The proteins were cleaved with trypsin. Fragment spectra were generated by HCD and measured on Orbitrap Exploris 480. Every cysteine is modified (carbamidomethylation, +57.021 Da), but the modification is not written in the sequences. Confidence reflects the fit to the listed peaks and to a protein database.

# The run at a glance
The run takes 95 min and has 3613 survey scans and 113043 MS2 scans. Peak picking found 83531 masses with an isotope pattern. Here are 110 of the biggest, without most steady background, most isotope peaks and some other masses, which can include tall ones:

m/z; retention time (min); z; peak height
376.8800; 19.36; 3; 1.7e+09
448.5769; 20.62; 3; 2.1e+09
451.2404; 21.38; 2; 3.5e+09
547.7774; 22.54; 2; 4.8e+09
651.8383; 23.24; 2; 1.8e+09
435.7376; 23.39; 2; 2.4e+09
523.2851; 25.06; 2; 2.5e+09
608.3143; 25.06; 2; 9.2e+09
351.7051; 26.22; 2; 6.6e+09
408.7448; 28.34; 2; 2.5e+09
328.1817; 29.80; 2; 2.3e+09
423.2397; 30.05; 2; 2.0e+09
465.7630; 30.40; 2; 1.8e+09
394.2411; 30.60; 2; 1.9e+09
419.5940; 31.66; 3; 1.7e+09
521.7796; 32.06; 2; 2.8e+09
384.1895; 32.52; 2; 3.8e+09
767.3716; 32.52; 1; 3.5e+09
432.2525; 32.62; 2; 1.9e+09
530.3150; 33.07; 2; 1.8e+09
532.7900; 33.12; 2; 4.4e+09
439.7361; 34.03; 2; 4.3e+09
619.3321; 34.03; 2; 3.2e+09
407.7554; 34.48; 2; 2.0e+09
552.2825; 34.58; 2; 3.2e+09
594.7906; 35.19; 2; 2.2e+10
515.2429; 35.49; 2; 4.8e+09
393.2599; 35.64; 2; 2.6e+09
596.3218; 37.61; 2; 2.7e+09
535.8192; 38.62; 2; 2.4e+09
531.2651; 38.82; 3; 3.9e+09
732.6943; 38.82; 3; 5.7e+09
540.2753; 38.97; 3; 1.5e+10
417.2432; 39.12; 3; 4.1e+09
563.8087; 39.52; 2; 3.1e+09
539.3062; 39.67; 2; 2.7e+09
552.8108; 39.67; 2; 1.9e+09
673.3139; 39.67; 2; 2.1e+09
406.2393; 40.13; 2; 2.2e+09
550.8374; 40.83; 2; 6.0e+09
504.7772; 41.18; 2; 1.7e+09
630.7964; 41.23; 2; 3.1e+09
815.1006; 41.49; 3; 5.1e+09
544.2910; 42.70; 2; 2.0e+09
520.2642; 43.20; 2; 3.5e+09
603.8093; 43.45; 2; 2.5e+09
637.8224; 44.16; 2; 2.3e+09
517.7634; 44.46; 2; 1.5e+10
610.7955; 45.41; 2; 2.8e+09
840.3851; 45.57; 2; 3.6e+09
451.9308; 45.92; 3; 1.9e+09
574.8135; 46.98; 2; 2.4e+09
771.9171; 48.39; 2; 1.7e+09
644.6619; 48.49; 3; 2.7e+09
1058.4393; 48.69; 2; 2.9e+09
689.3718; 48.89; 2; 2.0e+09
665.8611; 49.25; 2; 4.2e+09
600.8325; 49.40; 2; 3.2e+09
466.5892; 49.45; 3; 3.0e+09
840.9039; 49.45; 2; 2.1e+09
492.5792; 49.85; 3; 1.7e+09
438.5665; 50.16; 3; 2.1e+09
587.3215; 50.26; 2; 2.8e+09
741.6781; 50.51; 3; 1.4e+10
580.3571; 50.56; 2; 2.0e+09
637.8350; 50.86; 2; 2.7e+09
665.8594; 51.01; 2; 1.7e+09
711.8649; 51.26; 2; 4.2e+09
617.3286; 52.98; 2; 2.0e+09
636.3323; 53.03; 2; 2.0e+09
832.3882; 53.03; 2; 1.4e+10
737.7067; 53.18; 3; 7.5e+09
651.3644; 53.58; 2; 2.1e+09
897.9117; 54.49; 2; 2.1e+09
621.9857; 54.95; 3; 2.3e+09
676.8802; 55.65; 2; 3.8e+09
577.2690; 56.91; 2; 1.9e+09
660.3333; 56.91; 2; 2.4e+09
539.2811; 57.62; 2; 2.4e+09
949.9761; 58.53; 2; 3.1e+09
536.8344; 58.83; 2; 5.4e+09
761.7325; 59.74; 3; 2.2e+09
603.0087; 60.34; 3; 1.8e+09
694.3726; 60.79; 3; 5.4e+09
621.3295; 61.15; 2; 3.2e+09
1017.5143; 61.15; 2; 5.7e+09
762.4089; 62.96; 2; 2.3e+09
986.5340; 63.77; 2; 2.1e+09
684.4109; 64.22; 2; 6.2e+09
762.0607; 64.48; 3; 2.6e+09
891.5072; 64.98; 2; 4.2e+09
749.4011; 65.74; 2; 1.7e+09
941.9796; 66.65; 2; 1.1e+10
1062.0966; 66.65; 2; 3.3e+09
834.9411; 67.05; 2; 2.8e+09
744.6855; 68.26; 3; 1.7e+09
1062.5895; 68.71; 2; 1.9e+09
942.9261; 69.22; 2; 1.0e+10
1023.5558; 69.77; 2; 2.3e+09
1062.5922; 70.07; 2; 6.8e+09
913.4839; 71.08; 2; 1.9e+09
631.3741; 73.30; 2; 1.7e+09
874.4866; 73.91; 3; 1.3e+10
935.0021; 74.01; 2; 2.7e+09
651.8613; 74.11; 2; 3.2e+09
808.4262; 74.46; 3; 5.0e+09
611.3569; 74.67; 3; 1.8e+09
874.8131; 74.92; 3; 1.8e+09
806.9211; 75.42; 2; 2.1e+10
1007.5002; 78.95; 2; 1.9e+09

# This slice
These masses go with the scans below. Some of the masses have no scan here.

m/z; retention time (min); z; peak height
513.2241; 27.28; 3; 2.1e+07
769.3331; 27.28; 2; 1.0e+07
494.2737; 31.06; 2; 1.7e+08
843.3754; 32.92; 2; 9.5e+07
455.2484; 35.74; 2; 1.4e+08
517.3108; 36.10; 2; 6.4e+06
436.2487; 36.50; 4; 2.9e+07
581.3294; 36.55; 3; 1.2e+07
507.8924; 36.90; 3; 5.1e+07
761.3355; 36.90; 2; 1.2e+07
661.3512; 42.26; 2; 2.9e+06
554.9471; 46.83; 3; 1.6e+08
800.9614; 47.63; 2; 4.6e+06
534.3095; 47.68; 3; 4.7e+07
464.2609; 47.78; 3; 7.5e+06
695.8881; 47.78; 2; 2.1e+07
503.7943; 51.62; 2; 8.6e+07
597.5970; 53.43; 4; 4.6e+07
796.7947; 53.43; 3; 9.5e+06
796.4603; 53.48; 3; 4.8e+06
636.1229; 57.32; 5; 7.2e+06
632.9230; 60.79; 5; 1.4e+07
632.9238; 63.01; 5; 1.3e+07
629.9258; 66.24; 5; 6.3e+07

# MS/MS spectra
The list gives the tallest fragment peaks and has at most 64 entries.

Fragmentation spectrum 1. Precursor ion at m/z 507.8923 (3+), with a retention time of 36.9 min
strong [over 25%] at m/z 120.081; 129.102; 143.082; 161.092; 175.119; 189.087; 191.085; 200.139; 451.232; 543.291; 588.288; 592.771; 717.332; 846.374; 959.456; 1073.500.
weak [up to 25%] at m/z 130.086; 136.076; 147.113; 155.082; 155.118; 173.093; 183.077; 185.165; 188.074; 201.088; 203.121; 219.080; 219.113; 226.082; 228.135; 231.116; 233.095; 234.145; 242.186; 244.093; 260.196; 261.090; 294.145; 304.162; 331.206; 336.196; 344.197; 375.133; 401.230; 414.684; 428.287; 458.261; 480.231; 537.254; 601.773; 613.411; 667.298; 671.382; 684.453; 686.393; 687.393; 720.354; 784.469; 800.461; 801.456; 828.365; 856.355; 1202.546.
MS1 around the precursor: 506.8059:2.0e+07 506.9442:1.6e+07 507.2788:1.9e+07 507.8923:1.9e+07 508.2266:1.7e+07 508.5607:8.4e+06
Peak labels:
- 175.119: y1 +R
- 304.162: y2 +E
- 451.232: y3 +F
- 588.288: y4 +H
- 717.332: y5 +E
- 846.374: y6 +E
- 959.456: y7 +I
- 480.231: y7^2
- 1073.500: y8 +N
- 537.254: y8^2
- 1202.546: y9 +E
- 601.773: y9^2
- 667.298: y10^2 +M
- 189.087: b2 +TS
- 828.365: y6-H2O
- 414.684: y6-H2O^2
- 592.771: y9-H2O^2
- 161.092: a2
- 191.085: int SM-CO
- 200.139: int NI-CO
- 219.080: int SM
- 226.082: int EN-H2O
- 228.135: int NI
- 233.095: int ME-CO
- 244.093: int EN
- 261.090: int ME
- 375.133: int MEN
- 120.081: imm(F)
ID: TSMENIEEHFER (99%)

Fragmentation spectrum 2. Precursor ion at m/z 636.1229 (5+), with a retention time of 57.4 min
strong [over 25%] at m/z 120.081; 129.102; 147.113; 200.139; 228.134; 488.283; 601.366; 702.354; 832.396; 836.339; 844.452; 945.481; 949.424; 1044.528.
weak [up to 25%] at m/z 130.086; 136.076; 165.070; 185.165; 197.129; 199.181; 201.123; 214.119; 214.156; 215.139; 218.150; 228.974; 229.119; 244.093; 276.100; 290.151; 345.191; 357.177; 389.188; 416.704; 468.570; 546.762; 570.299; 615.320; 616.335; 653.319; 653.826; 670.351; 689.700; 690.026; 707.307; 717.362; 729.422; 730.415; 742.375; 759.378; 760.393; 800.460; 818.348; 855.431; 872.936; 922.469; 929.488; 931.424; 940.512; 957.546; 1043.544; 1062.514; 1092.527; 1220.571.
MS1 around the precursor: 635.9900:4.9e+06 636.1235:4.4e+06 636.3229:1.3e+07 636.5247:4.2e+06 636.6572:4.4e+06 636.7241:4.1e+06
Peak labels:
- 147.113: y1 +K
- 218.150: y2 +A
- 653.826: y11^2
- 702.354: y12^2 +P
- 468.570: y12^3
- 759.378: y13^2 +N
- 872.936: y15^2 +NL
- 929.488: y16^2 +I
- 570.299: b5
- 717.362: b6 +F
- 832.396: b7 +D
- 416.704: b7^2
- 129.102: y1-H2O
- 130.086: y1-NH3
- 200.139: y2-H2O
- 201.123: y2-NH3
- 670.351: y12-CH4SO^2
- 389.188: int M(+15.99)QI
- 120.081: imm(F)
- 136.076: imm(Y)
ID: LRNEGFDVM(+15.99)QIINLNPYDKDHAM(+15.99)VLAK (90%)

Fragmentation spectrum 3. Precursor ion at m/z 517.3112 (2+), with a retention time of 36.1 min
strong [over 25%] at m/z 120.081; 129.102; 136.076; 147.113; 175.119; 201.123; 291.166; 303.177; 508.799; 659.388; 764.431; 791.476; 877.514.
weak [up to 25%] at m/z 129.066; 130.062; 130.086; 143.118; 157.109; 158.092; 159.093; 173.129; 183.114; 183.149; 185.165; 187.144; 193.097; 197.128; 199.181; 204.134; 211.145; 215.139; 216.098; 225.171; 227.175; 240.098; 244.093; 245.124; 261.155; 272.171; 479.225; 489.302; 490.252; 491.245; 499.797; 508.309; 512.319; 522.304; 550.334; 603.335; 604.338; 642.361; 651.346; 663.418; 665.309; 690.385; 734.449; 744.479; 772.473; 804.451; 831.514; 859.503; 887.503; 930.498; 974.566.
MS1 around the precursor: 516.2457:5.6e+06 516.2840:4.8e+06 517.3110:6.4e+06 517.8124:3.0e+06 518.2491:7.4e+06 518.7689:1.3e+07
Peak labels:
- 175.119: y1 +R
- 522.304: y4 +FLS
- 651.346: y5 +E
- 764.431: y6 +I
- 877.514: y7 +I
- 512.319: b4
- 659.388: b5 +F
- 772.473: b6 +L
- 859.503: b7 +S
- 157.109: y1-H2O
- 158.092: y1-NH3
- 245.124: y2-NH3
- 642.361: b5-NH3
- 744.479: a6
- 831.514: a7
- 508.309: precursor-H2O^2
- 508.799: precursor-NH3^2
- 173.129: int LS-CO
- 183.114: int LS-H2O
- 199.181: int II-CO
- 201.123: int LS
- 227.175: int II
- 120.081: imm(F)
ID: RIIEFLSR (99%)

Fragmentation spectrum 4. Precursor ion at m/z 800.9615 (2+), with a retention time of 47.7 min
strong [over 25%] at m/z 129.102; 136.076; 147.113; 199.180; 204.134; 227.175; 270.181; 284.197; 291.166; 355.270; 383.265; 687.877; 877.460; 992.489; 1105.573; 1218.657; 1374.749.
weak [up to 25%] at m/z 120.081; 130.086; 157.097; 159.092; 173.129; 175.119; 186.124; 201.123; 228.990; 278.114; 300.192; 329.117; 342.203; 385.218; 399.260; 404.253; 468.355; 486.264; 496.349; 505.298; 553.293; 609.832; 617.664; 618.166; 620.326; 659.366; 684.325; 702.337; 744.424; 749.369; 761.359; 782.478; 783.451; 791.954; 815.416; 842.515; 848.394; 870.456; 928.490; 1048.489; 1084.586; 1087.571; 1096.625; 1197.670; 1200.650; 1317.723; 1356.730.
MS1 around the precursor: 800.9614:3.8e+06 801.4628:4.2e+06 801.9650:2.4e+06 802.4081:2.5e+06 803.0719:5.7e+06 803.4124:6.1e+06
Peak labels:
- 147.113: y1 +K
- 204.134: y2 +G
- 291.166: y3 +S
- 404.253: y4 +I
- 505.298: y5 +T
- 620.326: y6 +D
- 749.369: y7 +E
- 877.460: y8 +K
- 992.489: y9 +N(+0.98)
- 1105.573: y10 +L
- 553.293: y10^2
- 1218.657: y11 +L
- 609.832: y11^2
- 1317.723: y12 +V
- 659.366: y12^2
- 1374.749: y13 +G
- 687.877: y13^2
- 744.424: y14^2 +I
- 227.175: b2 +LI
- 284.197: b3 +G
- 383.265: b4 +V
- 496.349: b5 +L
- 1096.625: b10
- 1197.670: b11 +T
- 129.102: y1-H2O
- 130.086: y1-NH3
- 186.124: y2-H2O
- 1087.571: y10-H2O
- 1200.650: y11-H2O
- 1356.730: y13-H2O
- 199.180: a2
- 355.270: a4
- 468.355: a5
- 791.954: precursor-H2O^2
- 157.097: int GV
- 173.129: int IS-CO
- 201.123: int IS
- 270.181: int IGV
- 342.203: int LLN(+0.98)
ID: LIGVLLN(+0.98)KEDTISGK (99%)

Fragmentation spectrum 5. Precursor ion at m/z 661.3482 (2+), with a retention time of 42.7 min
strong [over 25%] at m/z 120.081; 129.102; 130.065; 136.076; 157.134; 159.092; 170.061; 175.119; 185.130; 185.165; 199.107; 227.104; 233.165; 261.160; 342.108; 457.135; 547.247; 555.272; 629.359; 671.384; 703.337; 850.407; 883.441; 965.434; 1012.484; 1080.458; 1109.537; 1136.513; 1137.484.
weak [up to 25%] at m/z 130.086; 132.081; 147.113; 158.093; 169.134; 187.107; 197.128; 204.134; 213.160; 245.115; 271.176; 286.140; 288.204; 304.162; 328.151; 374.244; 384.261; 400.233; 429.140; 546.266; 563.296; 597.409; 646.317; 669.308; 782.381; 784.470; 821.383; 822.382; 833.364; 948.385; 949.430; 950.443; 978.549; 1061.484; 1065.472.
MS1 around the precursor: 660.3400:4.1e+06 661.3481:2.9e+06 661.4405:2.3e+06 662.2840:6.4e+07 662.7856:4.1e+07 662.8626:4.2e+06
Peak labels:
- 147.113: y1 +K
- 669.308: y5
- 883.441: y7 +TL
- 1012.484: y8 +E
- 1109.537: y9 +P
- 555.272: y9^2
- 213.160: b2 +VL
- 129.102: y1-H2O
- 130.086: y1-NH3
- 546.266: y9-H2O^2
- 185.165: a2
- 328.151: int PET
- 136.076: imm(Y)
ID: VLPETLEETYK (99%)

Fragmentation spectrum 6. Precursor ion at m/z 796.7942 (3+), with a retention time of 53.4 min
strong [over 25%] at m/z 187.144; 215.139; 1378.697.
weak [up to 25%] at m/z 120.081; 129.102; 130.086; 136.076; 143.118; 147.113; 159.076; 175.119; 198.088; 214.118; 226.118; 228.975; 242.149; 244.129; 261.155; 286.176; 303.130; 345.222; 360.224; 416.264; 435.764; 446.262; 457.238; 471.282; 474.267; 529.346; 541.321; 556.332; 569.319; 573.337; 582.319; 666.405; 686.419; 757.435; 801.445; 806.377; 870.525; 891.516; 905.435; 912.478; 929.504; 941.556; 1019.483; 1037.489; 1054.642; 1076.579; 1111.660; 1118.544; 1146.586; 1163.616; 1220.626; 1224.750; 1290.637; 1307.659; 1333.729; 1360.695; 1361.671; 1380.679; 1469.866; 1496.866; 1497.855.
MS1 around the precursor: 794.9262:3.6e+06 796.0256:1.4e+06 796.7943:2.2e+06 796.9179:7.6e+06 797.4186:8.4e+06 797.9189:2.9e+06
Peak labels:
- 175.119: y1 +R
- 345.222: y3 +GI
- 416.264: y4 +A
- 529.346: y5 +I
- 666.405: y6 +H
- 891.516: y8 +PQ
- 446.262: y8^2
- 1163.616: y11 +SGQ
- 582.319: y11^2
- 1333.729: y13 +GI
- 757.435: b6
- 870.525: b7 +I
- 435.764: b7^2
- 941.556: b8 +A
- 471.282: b8^2
- 1054.642: b9 +L
- 1111.660: b10 +G
- 556.332: b10^2
- 1224.750: b11 +I
- 1496.866: b14 +SGQ
- 120.081: b2-NH3^2
- 242.149: int ALG
- 136.076: imm(Y)
ID: VRPQLYIALGISGQPQHIAGIR via the M+1 peak (99%)

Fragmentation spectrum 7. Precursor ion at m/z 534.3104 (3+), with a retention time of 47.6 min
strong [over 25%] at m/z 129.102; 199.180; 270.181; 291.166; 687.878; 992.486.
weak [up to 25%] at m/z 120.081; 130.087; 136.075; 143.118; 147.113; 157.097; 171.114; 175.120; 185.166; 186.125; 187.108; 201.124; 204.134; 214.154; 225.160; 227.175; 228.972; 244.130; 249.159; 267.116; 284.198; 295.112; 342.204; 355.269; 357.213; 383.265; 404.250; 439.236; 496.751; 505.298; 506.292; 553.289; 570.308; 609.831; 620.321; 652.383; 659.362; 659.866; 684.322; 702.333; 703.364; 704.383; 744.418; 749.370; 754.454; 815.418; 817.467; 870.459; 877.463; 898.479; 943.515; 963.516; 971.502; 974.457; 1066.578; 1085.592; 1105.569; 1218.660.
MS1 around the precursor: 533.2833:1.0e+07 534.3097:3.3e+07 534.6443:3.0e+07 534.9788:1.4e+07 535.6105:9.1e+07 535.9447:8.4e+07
Same neutral mass as scan 4, in a different charge state and at about the same time. The peaks in common include scan 4's y9, y10, y10^2, y11, y11^2, y12^2, y13^2 and y14^2.
Peak labels:
- 147.113: y1 +K
- 204.134: y2 +G
- 291.166: y3 +S
- 404.250: y4 +I
- 505.298: y5 +T
- 620.321: y6 +D
- 749.370: y7 +E
- 877.463: y8 +K
- 439.236: y8^2
- 992.486: y9 +N(+0.98)
- 496.751: y9^2
- 1105.569: y10 +L
- 553.289: y10^2
- 1218.660: y11 +L
- 609.831: y11^2
- 659.362: y12^2 +V
- 687.878: y13^2 +G
- 744.418: y14^2 +I
- 227.175: b2 +LI
- 284.198: b3 +G
- 383.265: b4 +V
- 129.102: y1-H2O
- 130.087: y1-NH3
- 186.125: y2-H2O
- 187.108: y2-NH3
- 199.180: a2
- 355.269: a4
- 143.118: int IG-CO
- 157.097: int GV
- 171.114: int IG
- 201.124: int IS
- 244.130: int N(+0.98)K
- 270.181: int IGV
- 342.204: int LLN(+0.98)
- 357.213: int LN(+0.98)K
- 659.866: y12^2 13C
ID: LIGVLLN(+0.98)KEDTISGK (99%)

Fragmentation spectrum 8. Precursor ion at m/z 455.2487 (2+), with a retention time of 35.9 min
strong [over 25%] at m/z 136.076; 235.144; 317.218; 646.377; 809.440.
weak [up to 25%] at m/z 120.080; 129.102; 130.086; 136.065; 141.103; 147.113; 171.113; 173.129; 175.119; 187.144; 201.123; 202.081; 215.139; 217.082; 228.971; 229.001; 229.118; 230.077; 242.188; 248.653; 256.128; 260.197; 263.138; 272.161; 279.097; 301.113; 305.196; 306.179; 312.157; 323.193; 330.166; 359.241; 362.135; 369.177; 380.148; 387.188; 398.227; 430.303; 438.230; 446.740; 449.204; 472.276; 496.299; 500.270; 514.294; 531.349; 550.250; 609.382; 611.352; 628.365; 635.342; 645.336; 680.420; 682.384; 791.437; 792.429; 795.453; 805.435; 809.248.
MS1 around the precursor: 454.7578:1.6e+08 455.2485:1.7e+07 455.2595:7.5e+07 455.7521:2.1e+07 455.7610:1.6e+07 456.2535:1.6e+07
Peak labels:
- 175.119: y1 +R
- 359.241: y3 +AL
- 496.299: y4 +H
- 248.653: y4^2
- 609.382: y5 +L
- 305.196: y5^2
- 680.420: y6 +A
- 795.453: y7 +D
- 398.227: y7^2
- 230.077: b2 +ND
- 301.113: b3 +A
- 202.081: a2
- 446.740: precursor-NH3^2
ID: NDALHALR (85%)

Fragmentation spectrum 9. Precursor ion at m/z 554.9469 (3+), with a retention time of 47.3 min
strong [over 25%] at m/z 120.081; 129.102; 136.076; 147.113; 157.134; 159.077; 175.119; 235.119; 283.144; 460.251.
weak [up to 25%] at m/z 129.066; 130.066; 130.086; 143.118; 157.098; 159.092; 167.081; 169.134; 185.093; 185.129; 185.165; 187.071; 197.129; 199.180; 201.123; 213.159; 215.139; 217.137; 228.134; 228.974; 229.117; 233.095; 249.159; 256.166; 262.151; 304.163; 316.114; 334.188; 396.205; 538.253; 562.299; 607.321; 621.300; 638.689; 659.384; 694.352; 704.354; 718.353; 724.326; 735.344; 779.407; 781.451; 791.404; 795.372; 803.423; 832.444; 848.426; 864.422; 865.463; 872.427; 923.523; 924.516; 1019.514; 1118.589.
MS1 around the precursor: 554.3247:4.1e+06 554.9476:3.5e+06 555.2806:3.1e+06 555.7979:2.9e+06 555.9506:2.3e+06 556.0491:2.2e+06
Peak labels:
- 175.119: y1 +R
- 304.163: y2 +E
- 460.251: y4 +GV
- 607.321: y5 +F
- 694.352: y6 +S
- 791.404: y7 +P
- 396.205: y7^2
- 1019.514: y9 +VE
- 1118.589: y10 +V
- 872.427: b7
- 283.144: a2
- 334.188: int PHV
- 562.299: int PHVVE
- 120.081: imm(F)
- 136.076: imm(Y)
ID: FYPHVVEPSFGVER (99%)

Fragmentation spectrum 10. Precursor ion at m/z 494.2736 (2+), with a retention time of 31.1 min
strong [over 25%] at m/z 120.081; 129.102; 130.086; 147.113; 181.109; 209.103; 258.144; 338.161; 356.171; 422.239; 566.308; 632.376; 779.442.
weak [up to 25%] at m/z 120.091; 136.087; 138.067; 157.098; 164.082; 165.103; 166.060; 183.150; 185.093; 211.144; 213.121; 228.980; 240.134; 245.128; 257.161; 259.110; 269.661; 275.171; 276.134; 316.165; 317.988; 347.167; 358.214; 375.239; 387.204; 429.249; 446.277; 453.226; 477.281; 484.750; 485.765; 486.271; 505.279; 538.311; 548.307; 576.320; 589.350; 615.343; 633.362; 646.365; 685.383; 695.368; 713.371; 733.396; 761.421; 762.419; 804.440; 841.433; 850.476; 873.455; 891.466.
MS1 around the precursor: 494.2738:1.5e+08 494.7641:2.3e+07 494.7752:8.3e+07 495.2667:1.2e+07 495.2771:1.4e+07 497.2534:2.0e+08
Peak labels:
- 147.113: y1 +K
- 275.171: y2 +Q
- 422.239: y3 +F
- 632.376: y5 +PI
- 779.442: y6 +F
- 850.476: y7 +A
- 209.103: b2 +HA
- 356.171: b3 +F
- 453.226: b4 +P
- 566.308: b5 +I
- 713.371: b6 +F
- 841.433: b7 +Q
- 129.102: y1-H2O
- 130.086: y1-NH3
- 257.161: y2-H2O
- 258.144: y2-NH3
- 615.343: y5-NH3
- 762.419: y6-NH3
- 338.161: b3-H2O
- 695.368: b6-H2O
- 181.109: a2
- 538.311: a5
- 685.383: a6
- 485.765: precursor-NH3^2
- 183.150: int PI-CO
- 211.144: int PI
- 245.128: int FP
- 276.134: int FQ
- 316.165: int AFP
- 358.214: int FPI
- 429.249: int AFPI
- 486.271: int PIFQ
- 505.279: int FPIF
- 120.081: imm(F)
ID: HAFPIFQK (99%)

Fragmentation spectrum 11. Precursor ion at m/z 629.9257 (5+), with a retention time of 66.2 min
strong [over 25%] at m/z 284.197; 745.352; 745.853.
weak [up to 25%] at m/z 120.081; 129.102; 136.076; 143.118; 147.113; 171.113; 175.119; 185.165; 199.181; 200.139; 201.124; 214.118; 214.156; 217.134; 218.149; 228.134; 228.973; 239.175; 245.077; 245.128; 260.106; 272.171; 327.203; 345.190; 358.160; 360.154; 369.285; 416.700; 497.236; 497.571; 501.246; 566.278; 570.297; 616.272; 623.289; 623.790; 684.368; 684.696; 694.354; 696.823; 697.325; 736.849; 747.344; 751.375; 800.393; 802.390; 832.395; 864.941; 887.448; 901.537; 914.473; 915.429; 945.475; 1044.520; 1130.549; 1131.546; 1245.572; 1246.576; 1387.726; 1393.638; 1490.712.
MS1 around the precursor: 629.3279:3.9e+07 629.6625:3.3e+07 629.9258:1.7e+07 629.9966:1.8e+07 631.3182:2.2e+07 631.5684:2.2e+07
Peak labels:
- 147.113: y1 +K
- 218.149: y2 +A
- 694.354: y12^2
- 751.375: y13^2 +N
- 501.246: y13^3
- 864.941: y15^2 +NL
- 570.297: b5
- 832.395: b7 +FD
- 416.700: b7^2
- 129.102: y1-H2O
- 200.139: y2-H2O
- 201.124: y2-NH3
- 120.081: imm(F)
- 136.076: imm(Y)
ID: LRNEGFDVMQIINLNPYDKDHAMVLAK via the M+1 peak (90%)

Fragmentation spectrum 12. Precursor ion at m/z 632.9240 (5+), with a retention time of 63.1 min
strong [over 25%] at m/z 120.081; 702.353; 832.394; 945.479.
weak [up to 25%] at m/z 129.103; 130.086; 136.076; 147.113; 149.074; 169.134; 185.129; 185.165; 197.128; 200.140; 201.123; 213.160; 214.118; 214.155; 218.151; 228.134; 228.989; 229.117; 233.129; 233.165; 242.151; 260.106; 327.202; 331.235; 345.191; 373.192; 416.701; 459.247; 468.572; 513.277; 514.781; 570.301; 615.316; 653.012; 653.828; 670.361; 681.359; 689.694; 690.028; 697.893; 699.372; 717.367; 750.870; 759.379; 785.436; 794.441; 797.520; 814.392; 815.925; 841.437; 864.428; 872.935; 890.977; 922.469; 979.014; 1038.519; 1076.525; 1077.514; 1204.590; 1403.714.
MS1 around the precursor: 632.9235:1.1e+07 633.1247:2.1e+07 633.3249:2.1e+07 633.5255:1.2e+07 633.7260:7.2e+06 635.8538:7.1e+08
Against scan 2, this peptide measures about 15.99 Da lighter. The peaks in common include that scan's b7^2, y1, y2, y11^2, y12^2, y12^3, y13^2 and y15^2.
Peak labels:
- 147.113: y1 +K
- 218.151: y2 +A
- 331.235: y3 +L
- 785.436: y7
- 514.781: y9^2 +KD
- 653.828: y11^2 +YD
- 1403.714: y12 +P
- 702.353: y12^2
- 468.572: y12^3
- 759.379: y13^2 +N
- 815.925: y14^2 +L
- 872.935: y15^2 +N
- 864.428: y22^3
- 513.277: b4
- 570.301: b5 +G
- 717.367: b6 +F
- 832.394: b7 +D
- 416.701: b7^2
- 129.103: y1-H2O
- 130.086: y1-NH3
- 200.140: y2-H2O
- 201.123: y2-NH3
- 750.870: y13-NH3^2
- 814.392: b7-H2O
- 185.129: int LA
- 185.165: int VL-CO
- 213.160: int VL
- 214.155: int QI-CO
- 228.134: int IN
- 242.151: int QI
- 260.106: int MQ
- 373.192: int MQI
- 120.081: imm(F)
- 136.076: imm(Y)
ID: LRNEGFDVMQIINLNPYDKDHAM(+15.99)VLAK (99%)

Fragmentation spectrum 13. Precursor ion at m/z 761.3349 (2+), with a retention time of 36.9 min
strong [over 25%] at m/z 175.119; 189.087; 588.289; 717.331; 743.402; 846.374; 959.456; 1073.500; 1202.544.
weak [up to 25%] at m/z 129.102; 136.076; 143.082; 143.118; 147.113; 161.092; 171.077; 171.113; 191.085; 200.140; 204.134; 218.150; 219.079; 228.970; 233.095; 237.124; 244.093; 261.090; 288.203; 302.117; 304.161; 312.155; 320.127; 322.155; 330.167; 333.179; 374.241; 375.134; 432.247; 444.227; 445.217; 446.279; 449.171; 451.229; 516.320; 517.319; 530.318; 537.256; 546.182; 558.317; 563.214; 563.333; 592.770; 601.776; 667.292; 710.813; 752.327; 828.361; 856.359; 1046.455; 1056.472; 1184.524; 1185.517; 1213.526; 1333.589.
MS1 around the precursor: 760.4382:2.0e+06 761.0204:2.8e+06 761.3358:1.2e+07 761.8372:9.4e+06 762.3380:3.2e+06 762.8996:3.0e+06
Same neutral mass as scan 1, at another charge and at about the same time. Shared peaks include scan 1's y5, y6, y7, y8, y8^2, y9, y9^2 and y10^2.
Peak labels:
- 175.119: y1 +R
- 304.161: y2 +E
- 451.229: y3 +F
- 588.289: y4 +H
- 717.331: y5 +E
- 846.374: y6 +E
- 959.456: y7 +I
- 1073.500: y8 +N
- 537.256: y8^2
- 1202.544: y9 +E
- 601.776: y9^2
- 1333.589: y10 +M
- 667.292: y10^2
- 710.813: y11^2 +S
- 189.087: b2 +TS
- 320.127: b3 +M
- 449.171: b4 +E
- 563.214: b5 +N
- 828.361: y6-H2O
- 1056.472: y8-NH3
- 1184.524: y9-H2O
- 1185.517: y9-NH3
- 592.770: y9-H2O^2
- 171.077: b2-H2O
- 302.117: b3-H2O
- 546.182: b5-NH3
- 161.092: a2
- 752.327: precursor-H2O^2
- 191.085: int SM-CO
- 219.079: int SM
- 233.095: int ME-CO
- 244.093: int EN
- 261.090: int ME
- 375.134: int MEN
ID: TSMENIEEHFER (99%)

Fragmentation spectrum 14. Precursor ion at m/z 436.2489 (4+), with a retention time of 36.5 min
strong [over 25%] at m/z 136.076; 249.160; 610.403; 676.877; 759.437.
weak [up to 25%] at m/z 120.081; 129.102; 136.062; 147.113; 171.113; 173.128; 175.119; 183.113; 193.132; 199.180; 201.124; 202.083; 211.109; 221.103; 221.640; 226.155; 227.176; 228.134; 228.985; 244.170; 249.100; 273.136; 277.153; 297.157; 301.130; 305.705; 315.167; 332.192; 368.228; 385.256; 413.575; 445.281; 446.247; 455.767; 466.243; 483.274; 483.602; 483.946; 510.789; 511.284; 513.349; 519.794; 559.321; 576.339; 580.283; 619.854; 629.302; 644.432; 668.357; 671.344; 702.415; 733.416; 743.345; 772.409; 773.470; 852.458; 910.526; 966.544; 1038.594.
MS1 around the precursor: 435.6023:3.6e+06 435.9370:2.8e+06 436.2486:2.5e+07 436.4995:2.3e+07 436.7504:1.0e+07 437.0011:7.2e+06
Peak labels:
- 175.119: y1 +R
- 385.256: y3 +PL
- 193.132: y3^2
- 513.349: y4 +K
- 610.403: y5 +P
- 305.705: y5^2
- 773.470: y6 +Y
- 910.526: y7 +H
- 455.767: y7^2
- 1038.594: y8 +Q
- 519.794: y8^2
- 576.339: y9^2 +L
- 619.854: y10^2 +S
- 413.575: y10^3
- 676.877: y11^2 +N
- 733.416: y12^2 +L
- 277.153: b2 +LY
- 368.228: y3-NH3
- 511.284: y8-NH3^2
- 668.357: y11-NH3^2
- 249.160: a2
- 173.128: int SL-CO
- 183.113: int SL-H2O
- 201.124: int SL
- 202.083: int NS
- 226.155: int PK
- 228.134: int LN
- 273.136: int HY-CO
- 297.157: int LNS-H2O
- 301.130: int HY
- 315.167: int LNS
- 466.243: int SLQH
- 136.076: imm(Y)
ID: LYLNSLQHYPKPLR (99%)

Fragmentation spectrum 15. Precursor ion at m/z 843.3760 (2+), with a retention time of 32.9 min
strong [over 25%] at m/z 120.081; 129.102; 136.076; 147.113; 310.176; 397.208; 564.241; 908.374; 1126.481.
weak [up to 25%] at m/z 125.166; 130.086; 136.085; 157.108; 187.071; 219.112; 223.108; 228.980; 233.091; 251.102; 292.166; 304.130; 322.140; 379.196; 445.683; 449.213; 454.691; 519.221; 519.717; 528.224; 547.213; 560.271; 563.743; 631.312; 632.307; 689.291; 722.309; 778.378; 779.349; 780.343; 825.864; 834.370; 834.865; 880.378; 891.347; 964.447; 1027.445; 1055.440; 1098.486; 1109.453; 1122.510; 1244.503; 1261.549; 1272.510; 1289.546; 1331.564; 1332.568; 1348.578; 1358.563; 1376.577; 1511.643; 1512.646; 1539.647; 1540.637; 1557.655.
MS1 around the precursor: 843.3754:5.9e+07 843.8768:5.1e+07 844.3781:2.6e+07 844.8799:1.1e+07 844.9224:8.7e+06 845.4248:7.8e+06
Peak labels: no ion series assigned
ID: no confident match

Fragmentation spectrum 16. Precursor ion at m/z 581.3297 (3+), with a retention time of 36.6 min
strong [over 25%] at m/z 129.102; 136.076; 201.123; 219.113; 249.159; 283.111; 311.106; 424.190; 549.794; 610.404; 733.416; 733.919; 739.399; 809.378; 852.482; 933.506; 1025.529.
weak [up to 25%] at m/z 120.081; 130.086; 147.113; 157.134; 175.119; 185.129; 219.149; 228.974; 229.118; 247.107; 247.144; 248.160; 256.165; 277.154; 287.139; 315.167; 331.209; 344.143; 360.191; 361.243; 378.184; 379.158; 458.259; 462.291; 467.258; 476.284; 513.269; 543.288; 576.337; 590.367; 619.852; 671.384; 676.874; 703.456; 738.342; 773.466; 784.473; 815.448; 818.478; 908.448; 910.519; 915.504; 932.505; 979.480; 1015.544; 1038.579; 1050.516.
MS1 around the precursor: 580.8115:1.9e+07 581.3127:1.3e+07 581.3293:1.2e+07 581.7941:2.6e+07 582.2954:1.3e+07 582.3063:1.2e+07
Same neutral mass as scan 14, in a different charge state and at about the same time. The peaks in common include that scan's y5, y6, y7, y8, y9^2, y10^2, y11^2 and y12^2.
Peak labels:
- 175.119: y1 +R
- 610.404: y5
- 773.466: y6 +Y
- 910.519: y7 +H
- 1038.579: y8 +Q
- 576.337: y9^2 +L
- 619.852: y10^2 +S
- 676.874: y11^2 +N
- 733.416: y12^2 +L
- 277.154: b2 +LY
- 249.159: a2
- 315.167: int LNS
- 136.076: imm(Y)
- 733.919: y12^2 13C
ID: LYLNSLQHYPKPLR (99%)

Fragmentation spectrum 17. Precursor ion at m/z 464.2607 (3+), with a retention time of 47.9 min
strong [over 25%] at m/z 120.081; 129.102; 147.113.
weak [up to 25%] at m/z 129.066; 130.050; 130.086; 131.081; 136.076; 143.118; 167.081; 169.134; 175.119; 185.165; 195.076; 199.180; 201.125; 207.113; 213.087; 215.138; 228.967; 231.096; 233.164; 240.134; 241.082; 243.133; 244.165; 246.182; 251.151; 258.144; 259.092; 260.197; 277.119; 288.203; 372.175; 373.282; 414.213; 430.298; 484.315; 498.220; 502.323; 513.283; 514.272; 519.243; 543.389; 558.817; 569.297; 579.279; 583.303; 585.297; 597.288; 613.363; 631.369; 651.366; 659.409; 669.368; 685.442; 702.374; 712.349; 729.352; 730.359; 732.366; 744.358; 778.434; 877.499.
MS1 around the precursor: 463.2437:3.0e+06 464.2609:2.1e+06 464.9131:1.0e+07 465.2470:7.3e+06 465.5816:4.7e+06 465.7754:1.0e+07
Peak labels:
- 147.113: y1 +K
- 260.197: y2 +L
- 373.282: y3 +L
- 659.409: y6 +AQS
- 631.369: y11^2
- 585.297: b5
- 732.366: b6 +F
- 129.102: y1-H2O
- 130.086: y1-NH3
- 120.081: imm(F)
ID: ERVEAFAQSLLK (98%)

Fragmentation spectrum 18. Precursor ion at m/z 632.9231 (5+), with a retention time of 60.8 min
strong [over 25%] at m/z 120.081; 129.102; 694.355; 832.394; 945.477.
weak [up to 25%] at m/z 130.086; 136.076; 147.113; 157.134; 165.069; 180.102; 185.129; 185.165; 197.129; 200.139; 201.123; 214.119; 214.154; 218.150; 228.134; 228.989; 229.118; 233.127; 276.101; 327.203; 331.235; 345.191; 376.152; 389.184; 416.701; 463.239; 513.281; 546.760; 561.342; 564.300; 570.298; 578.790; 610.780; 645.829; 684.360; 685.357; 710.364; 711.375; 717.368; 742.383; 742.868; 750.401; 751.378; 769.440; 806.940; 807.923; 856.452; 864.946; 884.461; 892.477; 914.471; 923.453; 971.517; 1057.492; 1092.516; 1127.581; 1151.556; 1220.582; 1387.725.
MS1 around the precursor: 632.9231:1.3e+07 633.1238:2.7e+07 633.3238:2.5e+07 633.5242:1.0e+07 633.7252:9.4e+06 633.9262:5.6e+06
The same precursor as scan 12, but 2 min earlier. A modification may sit on another residue here, which would move the fragments between the two sites. The peaks in common include scan 12's b4, b5, b6, b7, b7^2, y1, y2 and y3.
Peak labels:
- 147.113: y1 +K
- 218.150: y2 +A
- 331.235: y3 +L
- 561.342: y5 +MV
- 769.440: y7 +HA
- 884.461: y8 +D
- 1127.581: y10 +DK
- 564.300: y10^2
- 645.829: y11^2 +Y
- 694.355: y12^2 +P
- 463.239: y12^3
- 751.378: y13^2 +N
- 807.923: y14^2 +L
- 864.946: y15^2 +N
- 513.281: b4
- 570.298: b5 +G
- 717.368: b6 +F
- 832.394: b7 +D
- 416.701: b7^2
- 129.102: y1-H2O
- 130.086: y1-NH3
- 200.139: y2-H2O
- 201.123: y2-NH3
- 685.357: y12-H2O^2
- 742.868: y13-NH3^2
- 157.134: int LA-CO
- 185.129: int LA
- 228.134: int IN
- 276.101: int M(+15.99)Q
- 376.152: int PYD
- 389.184: int M(+15.99)QI
- 120.081: imm(F)
- 136.076: imm(Y)
ID: LRNEGFDVM(+15.99)QIINLNPYDKDHAMVLAK (99%)

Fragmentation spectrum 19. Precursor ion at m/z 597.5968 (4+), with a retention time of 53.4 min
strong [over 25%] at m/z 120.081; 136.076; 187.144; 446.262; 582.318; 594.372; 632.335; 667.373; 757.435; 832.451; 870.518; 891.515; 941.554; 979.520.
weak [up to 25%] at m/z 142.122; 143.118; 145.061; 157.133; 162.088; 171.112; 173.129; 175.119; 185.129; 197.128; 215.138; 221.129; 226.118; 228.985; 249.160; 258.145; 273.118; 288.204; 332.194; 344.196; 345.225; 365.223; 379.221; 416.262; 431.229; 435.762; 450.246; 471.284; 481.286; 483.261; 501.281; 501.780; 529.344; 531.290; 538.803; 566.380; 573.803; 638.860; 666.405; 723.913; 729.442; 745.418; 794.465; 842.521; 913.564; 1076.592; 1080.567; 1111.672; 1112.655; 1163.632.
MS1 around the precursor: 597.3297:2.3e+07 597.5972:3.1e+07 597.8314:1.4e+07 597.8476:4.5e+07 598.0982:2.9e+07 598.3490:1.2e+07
Peak labels:
- 175.119: y1 +R
- 288.204: y2 +I
- 345.225: y3 +G
- 416.262: y4 +A
- 529.344: y5 +I
- 666.405: y6 +H
- 794.465: y7 +Q
- 891.515: y8 +P
- 446.262: y8^2
- 1076.592: y10 +GQ
- 538.803: y10^2
- 1163.632: y11 +S
- 582.318: y11^2
- 638.860: y12^2 +I
- 667.373: y13^2 +G
- 723.913: y14^2 +L
- 481.286: b4
- 594.372: b5 +L
- 757.435: b6 +Y
- 379.221: b6^2
- 870.518: b7 +I
- 435.762: b7^2
- 941.554: b8 +A
- 471.284: b8^2
- 1111.672: b10 +LG
- 501.780: y9-NH3^2
- 573.803: y11-NH3^2
- 120.081: b2-NH3^2
- 566.380: a5
- 729.442: a6
- 842.521: a7
- 913.564: a8
- 143.118: int LG-CO
- 145.061: int SG
- 157.133: int IA-CO
- 171.112: int LG
- 185.129: int IA
- 226.118: int PQ
- 258.145: int GIS
- 273.118: int SGQ
- 450.246: int QHIA
- 136.076: imm(Y)
ID: VRPQLYIALGISGQPQHIAGIR (99%)

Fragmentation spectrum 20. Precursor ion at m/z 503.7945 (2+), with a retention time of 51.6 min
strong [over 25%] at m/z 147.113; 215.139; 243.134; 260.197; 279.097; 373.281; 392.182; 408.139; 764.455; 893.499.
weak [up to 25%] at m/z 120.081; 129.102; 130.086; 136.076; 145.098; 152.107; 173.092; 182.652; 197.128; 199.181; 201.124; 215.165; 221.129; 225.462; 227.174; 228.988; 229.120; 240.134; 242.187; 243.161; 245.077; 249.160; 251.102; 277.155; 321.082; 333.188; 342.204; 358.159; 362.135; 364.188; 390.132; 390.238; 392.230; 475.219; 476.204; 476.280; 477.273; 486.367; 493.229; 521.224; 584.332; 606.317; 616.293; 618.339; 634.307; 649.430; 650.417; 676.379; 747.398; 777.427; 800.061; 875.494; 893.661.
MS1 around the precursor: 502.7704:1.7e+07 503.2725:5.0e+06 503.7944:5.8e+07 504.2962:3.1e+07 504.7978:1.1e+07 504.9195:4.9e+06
Peak labels:
- 147.113: y1 +K
- 260.197: y2 +L
- 373.281: y3 +L
- 486.367: y4 +I
- 649.430: y5 +Y
- 764.455: y6 +D
- 893.499: y7 +E
- 243.134: b2 +LE
- 358.159: b3 +D
- 521.224: b4 +Y
- 634.307: b5 +I
- 747.398: b6 +L
- 129.102: y1-H2O
- 130.086: y1-NH3
- 242.187: y2-H2O
- 875.494: y7-H2O
- 616.293: b5-H2O
- 215.139: a2
- 493.229: a4
- 606.317: a5
- 199.181: int IL-CO
- 227.174: int IL
- 245.077: int ED
- 249.160: int YI-CO
- 251.102: int DY-CO
- 277.155: int YI
- 279.097: int DY
- 390.132: int EDY-H2O
- 390.238: int YIL
- 392.182: int DYI
- 408.139: int EDY
- 136.076: imm(Y)
ID: LEDYILLK (99%)

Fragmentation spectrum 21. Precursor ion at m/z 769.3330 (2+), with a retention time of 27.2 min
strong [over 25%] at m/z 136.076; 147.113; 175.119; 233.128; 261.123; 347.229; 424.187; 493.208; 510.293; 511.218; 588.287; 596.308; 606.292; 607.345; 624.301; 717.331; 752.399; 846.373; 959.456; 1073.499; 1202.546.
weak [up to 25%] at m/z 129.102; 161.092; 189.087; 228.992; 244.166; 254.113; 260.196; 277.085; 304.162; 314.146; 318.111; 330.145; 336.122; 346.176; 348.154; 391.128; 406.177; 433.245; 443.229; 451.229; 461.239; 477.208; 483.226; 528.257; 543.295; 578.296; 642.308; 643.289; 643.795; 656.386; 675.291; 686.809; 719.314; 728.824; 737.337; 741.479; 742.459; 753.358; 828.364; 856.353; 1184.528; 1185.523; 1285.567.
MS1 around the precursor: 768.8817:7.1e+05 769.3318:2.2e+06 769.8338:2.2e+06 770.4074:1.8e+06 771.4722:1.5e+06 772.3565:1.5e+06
Against scan 13, this peptide measures about 16.00 Da heavier. Recurring here: that scan's y2, y3, y4, y5, y6, y7, y8 and y9. Shifted by that mass, divided by the ion's charge: scan 13's b3 to 336.122, y10^2 to 675.291.
Peak labels:
- 175.119: y1 +R
- 304.162: y2 +E
- 451.229: y3 +F
- 588.287: y4 +H
- 717.331: y5 +E
- 846.373: y6 +E
- 959.456: y7 +I
- 1073.499: y8 +N
- 1202.546: y9 +E
- 675.291: y10^2 +M(+15.99)
- 189.087: b2 +TS
- 336.122: b3 +M(+15.99)
- 828.364: y6-H2O
- 1184.528: y9-H2O
- 1185.523: y9-NH3
- 643.289: y10-CH4SO^2
- 318.111: b3-H2O
- 161.092: a2
- 737.337: precursor-CH4SO^2
- 391.128: int M(+15.99)EN
- 643.795: y10-CH4SO^2 13C
ID: TSM(+15.99)ENIEEHFER (99%)

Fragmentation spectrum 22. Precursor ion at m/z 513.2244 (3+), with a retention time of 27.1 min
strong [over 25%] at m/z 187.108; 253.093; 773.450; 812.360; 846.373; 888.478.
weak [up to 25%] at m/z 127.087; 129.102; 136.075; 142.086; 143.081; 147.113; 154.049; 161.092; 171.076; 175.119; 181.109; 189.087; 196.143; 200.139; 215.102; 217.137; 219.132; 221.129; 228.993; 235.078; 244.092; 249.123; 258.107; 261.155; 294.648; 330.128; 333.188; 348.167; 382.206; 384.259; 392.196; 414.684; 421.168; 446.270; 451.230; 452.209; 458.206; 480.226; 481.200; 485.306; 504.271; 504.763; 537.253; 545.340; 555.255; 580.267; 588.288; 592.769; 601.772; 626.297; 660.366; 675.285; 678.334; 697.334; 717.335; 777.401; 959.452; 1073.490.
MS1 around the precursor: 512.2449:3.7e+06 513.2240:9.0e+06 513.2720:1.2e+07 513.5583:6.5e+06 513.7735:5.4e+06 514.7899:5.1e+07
Same neutral mass as scan 21, at another charge and at about the same time. Recurring here: scan 21's y1, y3, y4, y5, y6, y7, y8 and y10^2.
Peak labels:
- 175.119: y1 +R
- 451.230: y3 +FE
- 588.288: y4 +H
- 294.648: y4^2
- 717.335: y5 +E
- 846.373: y6 +E
- 959.452: y7 +I
- 480.226: y7^2
- 1073.490: y8 +N
- 537.253: y8^2
- 601.772: y9^2 +E
- 675.285: y10^2 +M(+15.99)
- 189.087: b2 +TS
- 414.684: y6-H2O^2
- 592.769: y9-H2O^2
- 171.076: b2-H2O
- 161.092: a2
ID: TSM(+15.99)ENIEEHFER (99%)

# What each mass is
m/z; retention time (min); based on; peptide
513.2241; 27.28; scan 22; TSM(+15.99)ENIEEHFER
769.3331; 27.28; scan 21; TSM(+15.99)ENIEEHFER
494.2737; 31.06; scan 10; HAFPIFQK
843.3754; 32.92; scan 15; not assigned
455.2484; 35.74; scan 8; NDALHALR
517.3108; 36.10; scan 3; RIIEFLSR
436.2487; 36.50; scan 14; LYLNSLQHYPKPLR
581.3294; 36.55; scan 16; LYLNSLQHYPKPLR
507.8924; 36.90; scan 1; TSMENIEEHFER
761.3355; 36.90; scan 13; TSMENIEEHFER
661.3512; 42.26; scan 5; VLPETLEETYK
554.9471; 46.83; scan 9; FYPHVVEPSFGVER
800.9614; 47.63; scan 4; LIGVLLN(+0.98)KEDTISGK
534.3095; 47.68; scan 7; LIGVLLN(+0.98)KEDTISGK
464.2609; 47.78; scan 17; ERVEAFAQSLLK
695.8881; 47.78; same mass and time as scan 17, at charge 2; ERVEAFAQSLLK
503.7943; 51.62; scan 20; LEDYILLK
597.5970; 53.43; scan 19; VRPQLYIALGISGQPQHIAGIR
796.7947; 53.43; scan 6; VRPQLYIALGISGQPQHIAGIR via the M+1 peak
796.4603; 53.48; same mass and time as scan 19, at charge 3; VRPQLYIALGISGQPQHIAGIR
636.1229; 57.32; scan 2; LRNEGFDVM(+15.99)QIINLNPYDKDHAM(+15.99)VLAK
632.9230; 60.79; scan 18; LRNEGFDVM(+15.99)QIINLNPYDKDHAMVLAK
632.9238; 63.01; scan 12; LRNEGFDVMQIINLNPYDKDHAM(+15.99)VLAK
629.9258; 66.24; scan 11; LRNEGFDVMQIINLNPYDKDHAMVLAK via the M+1 peak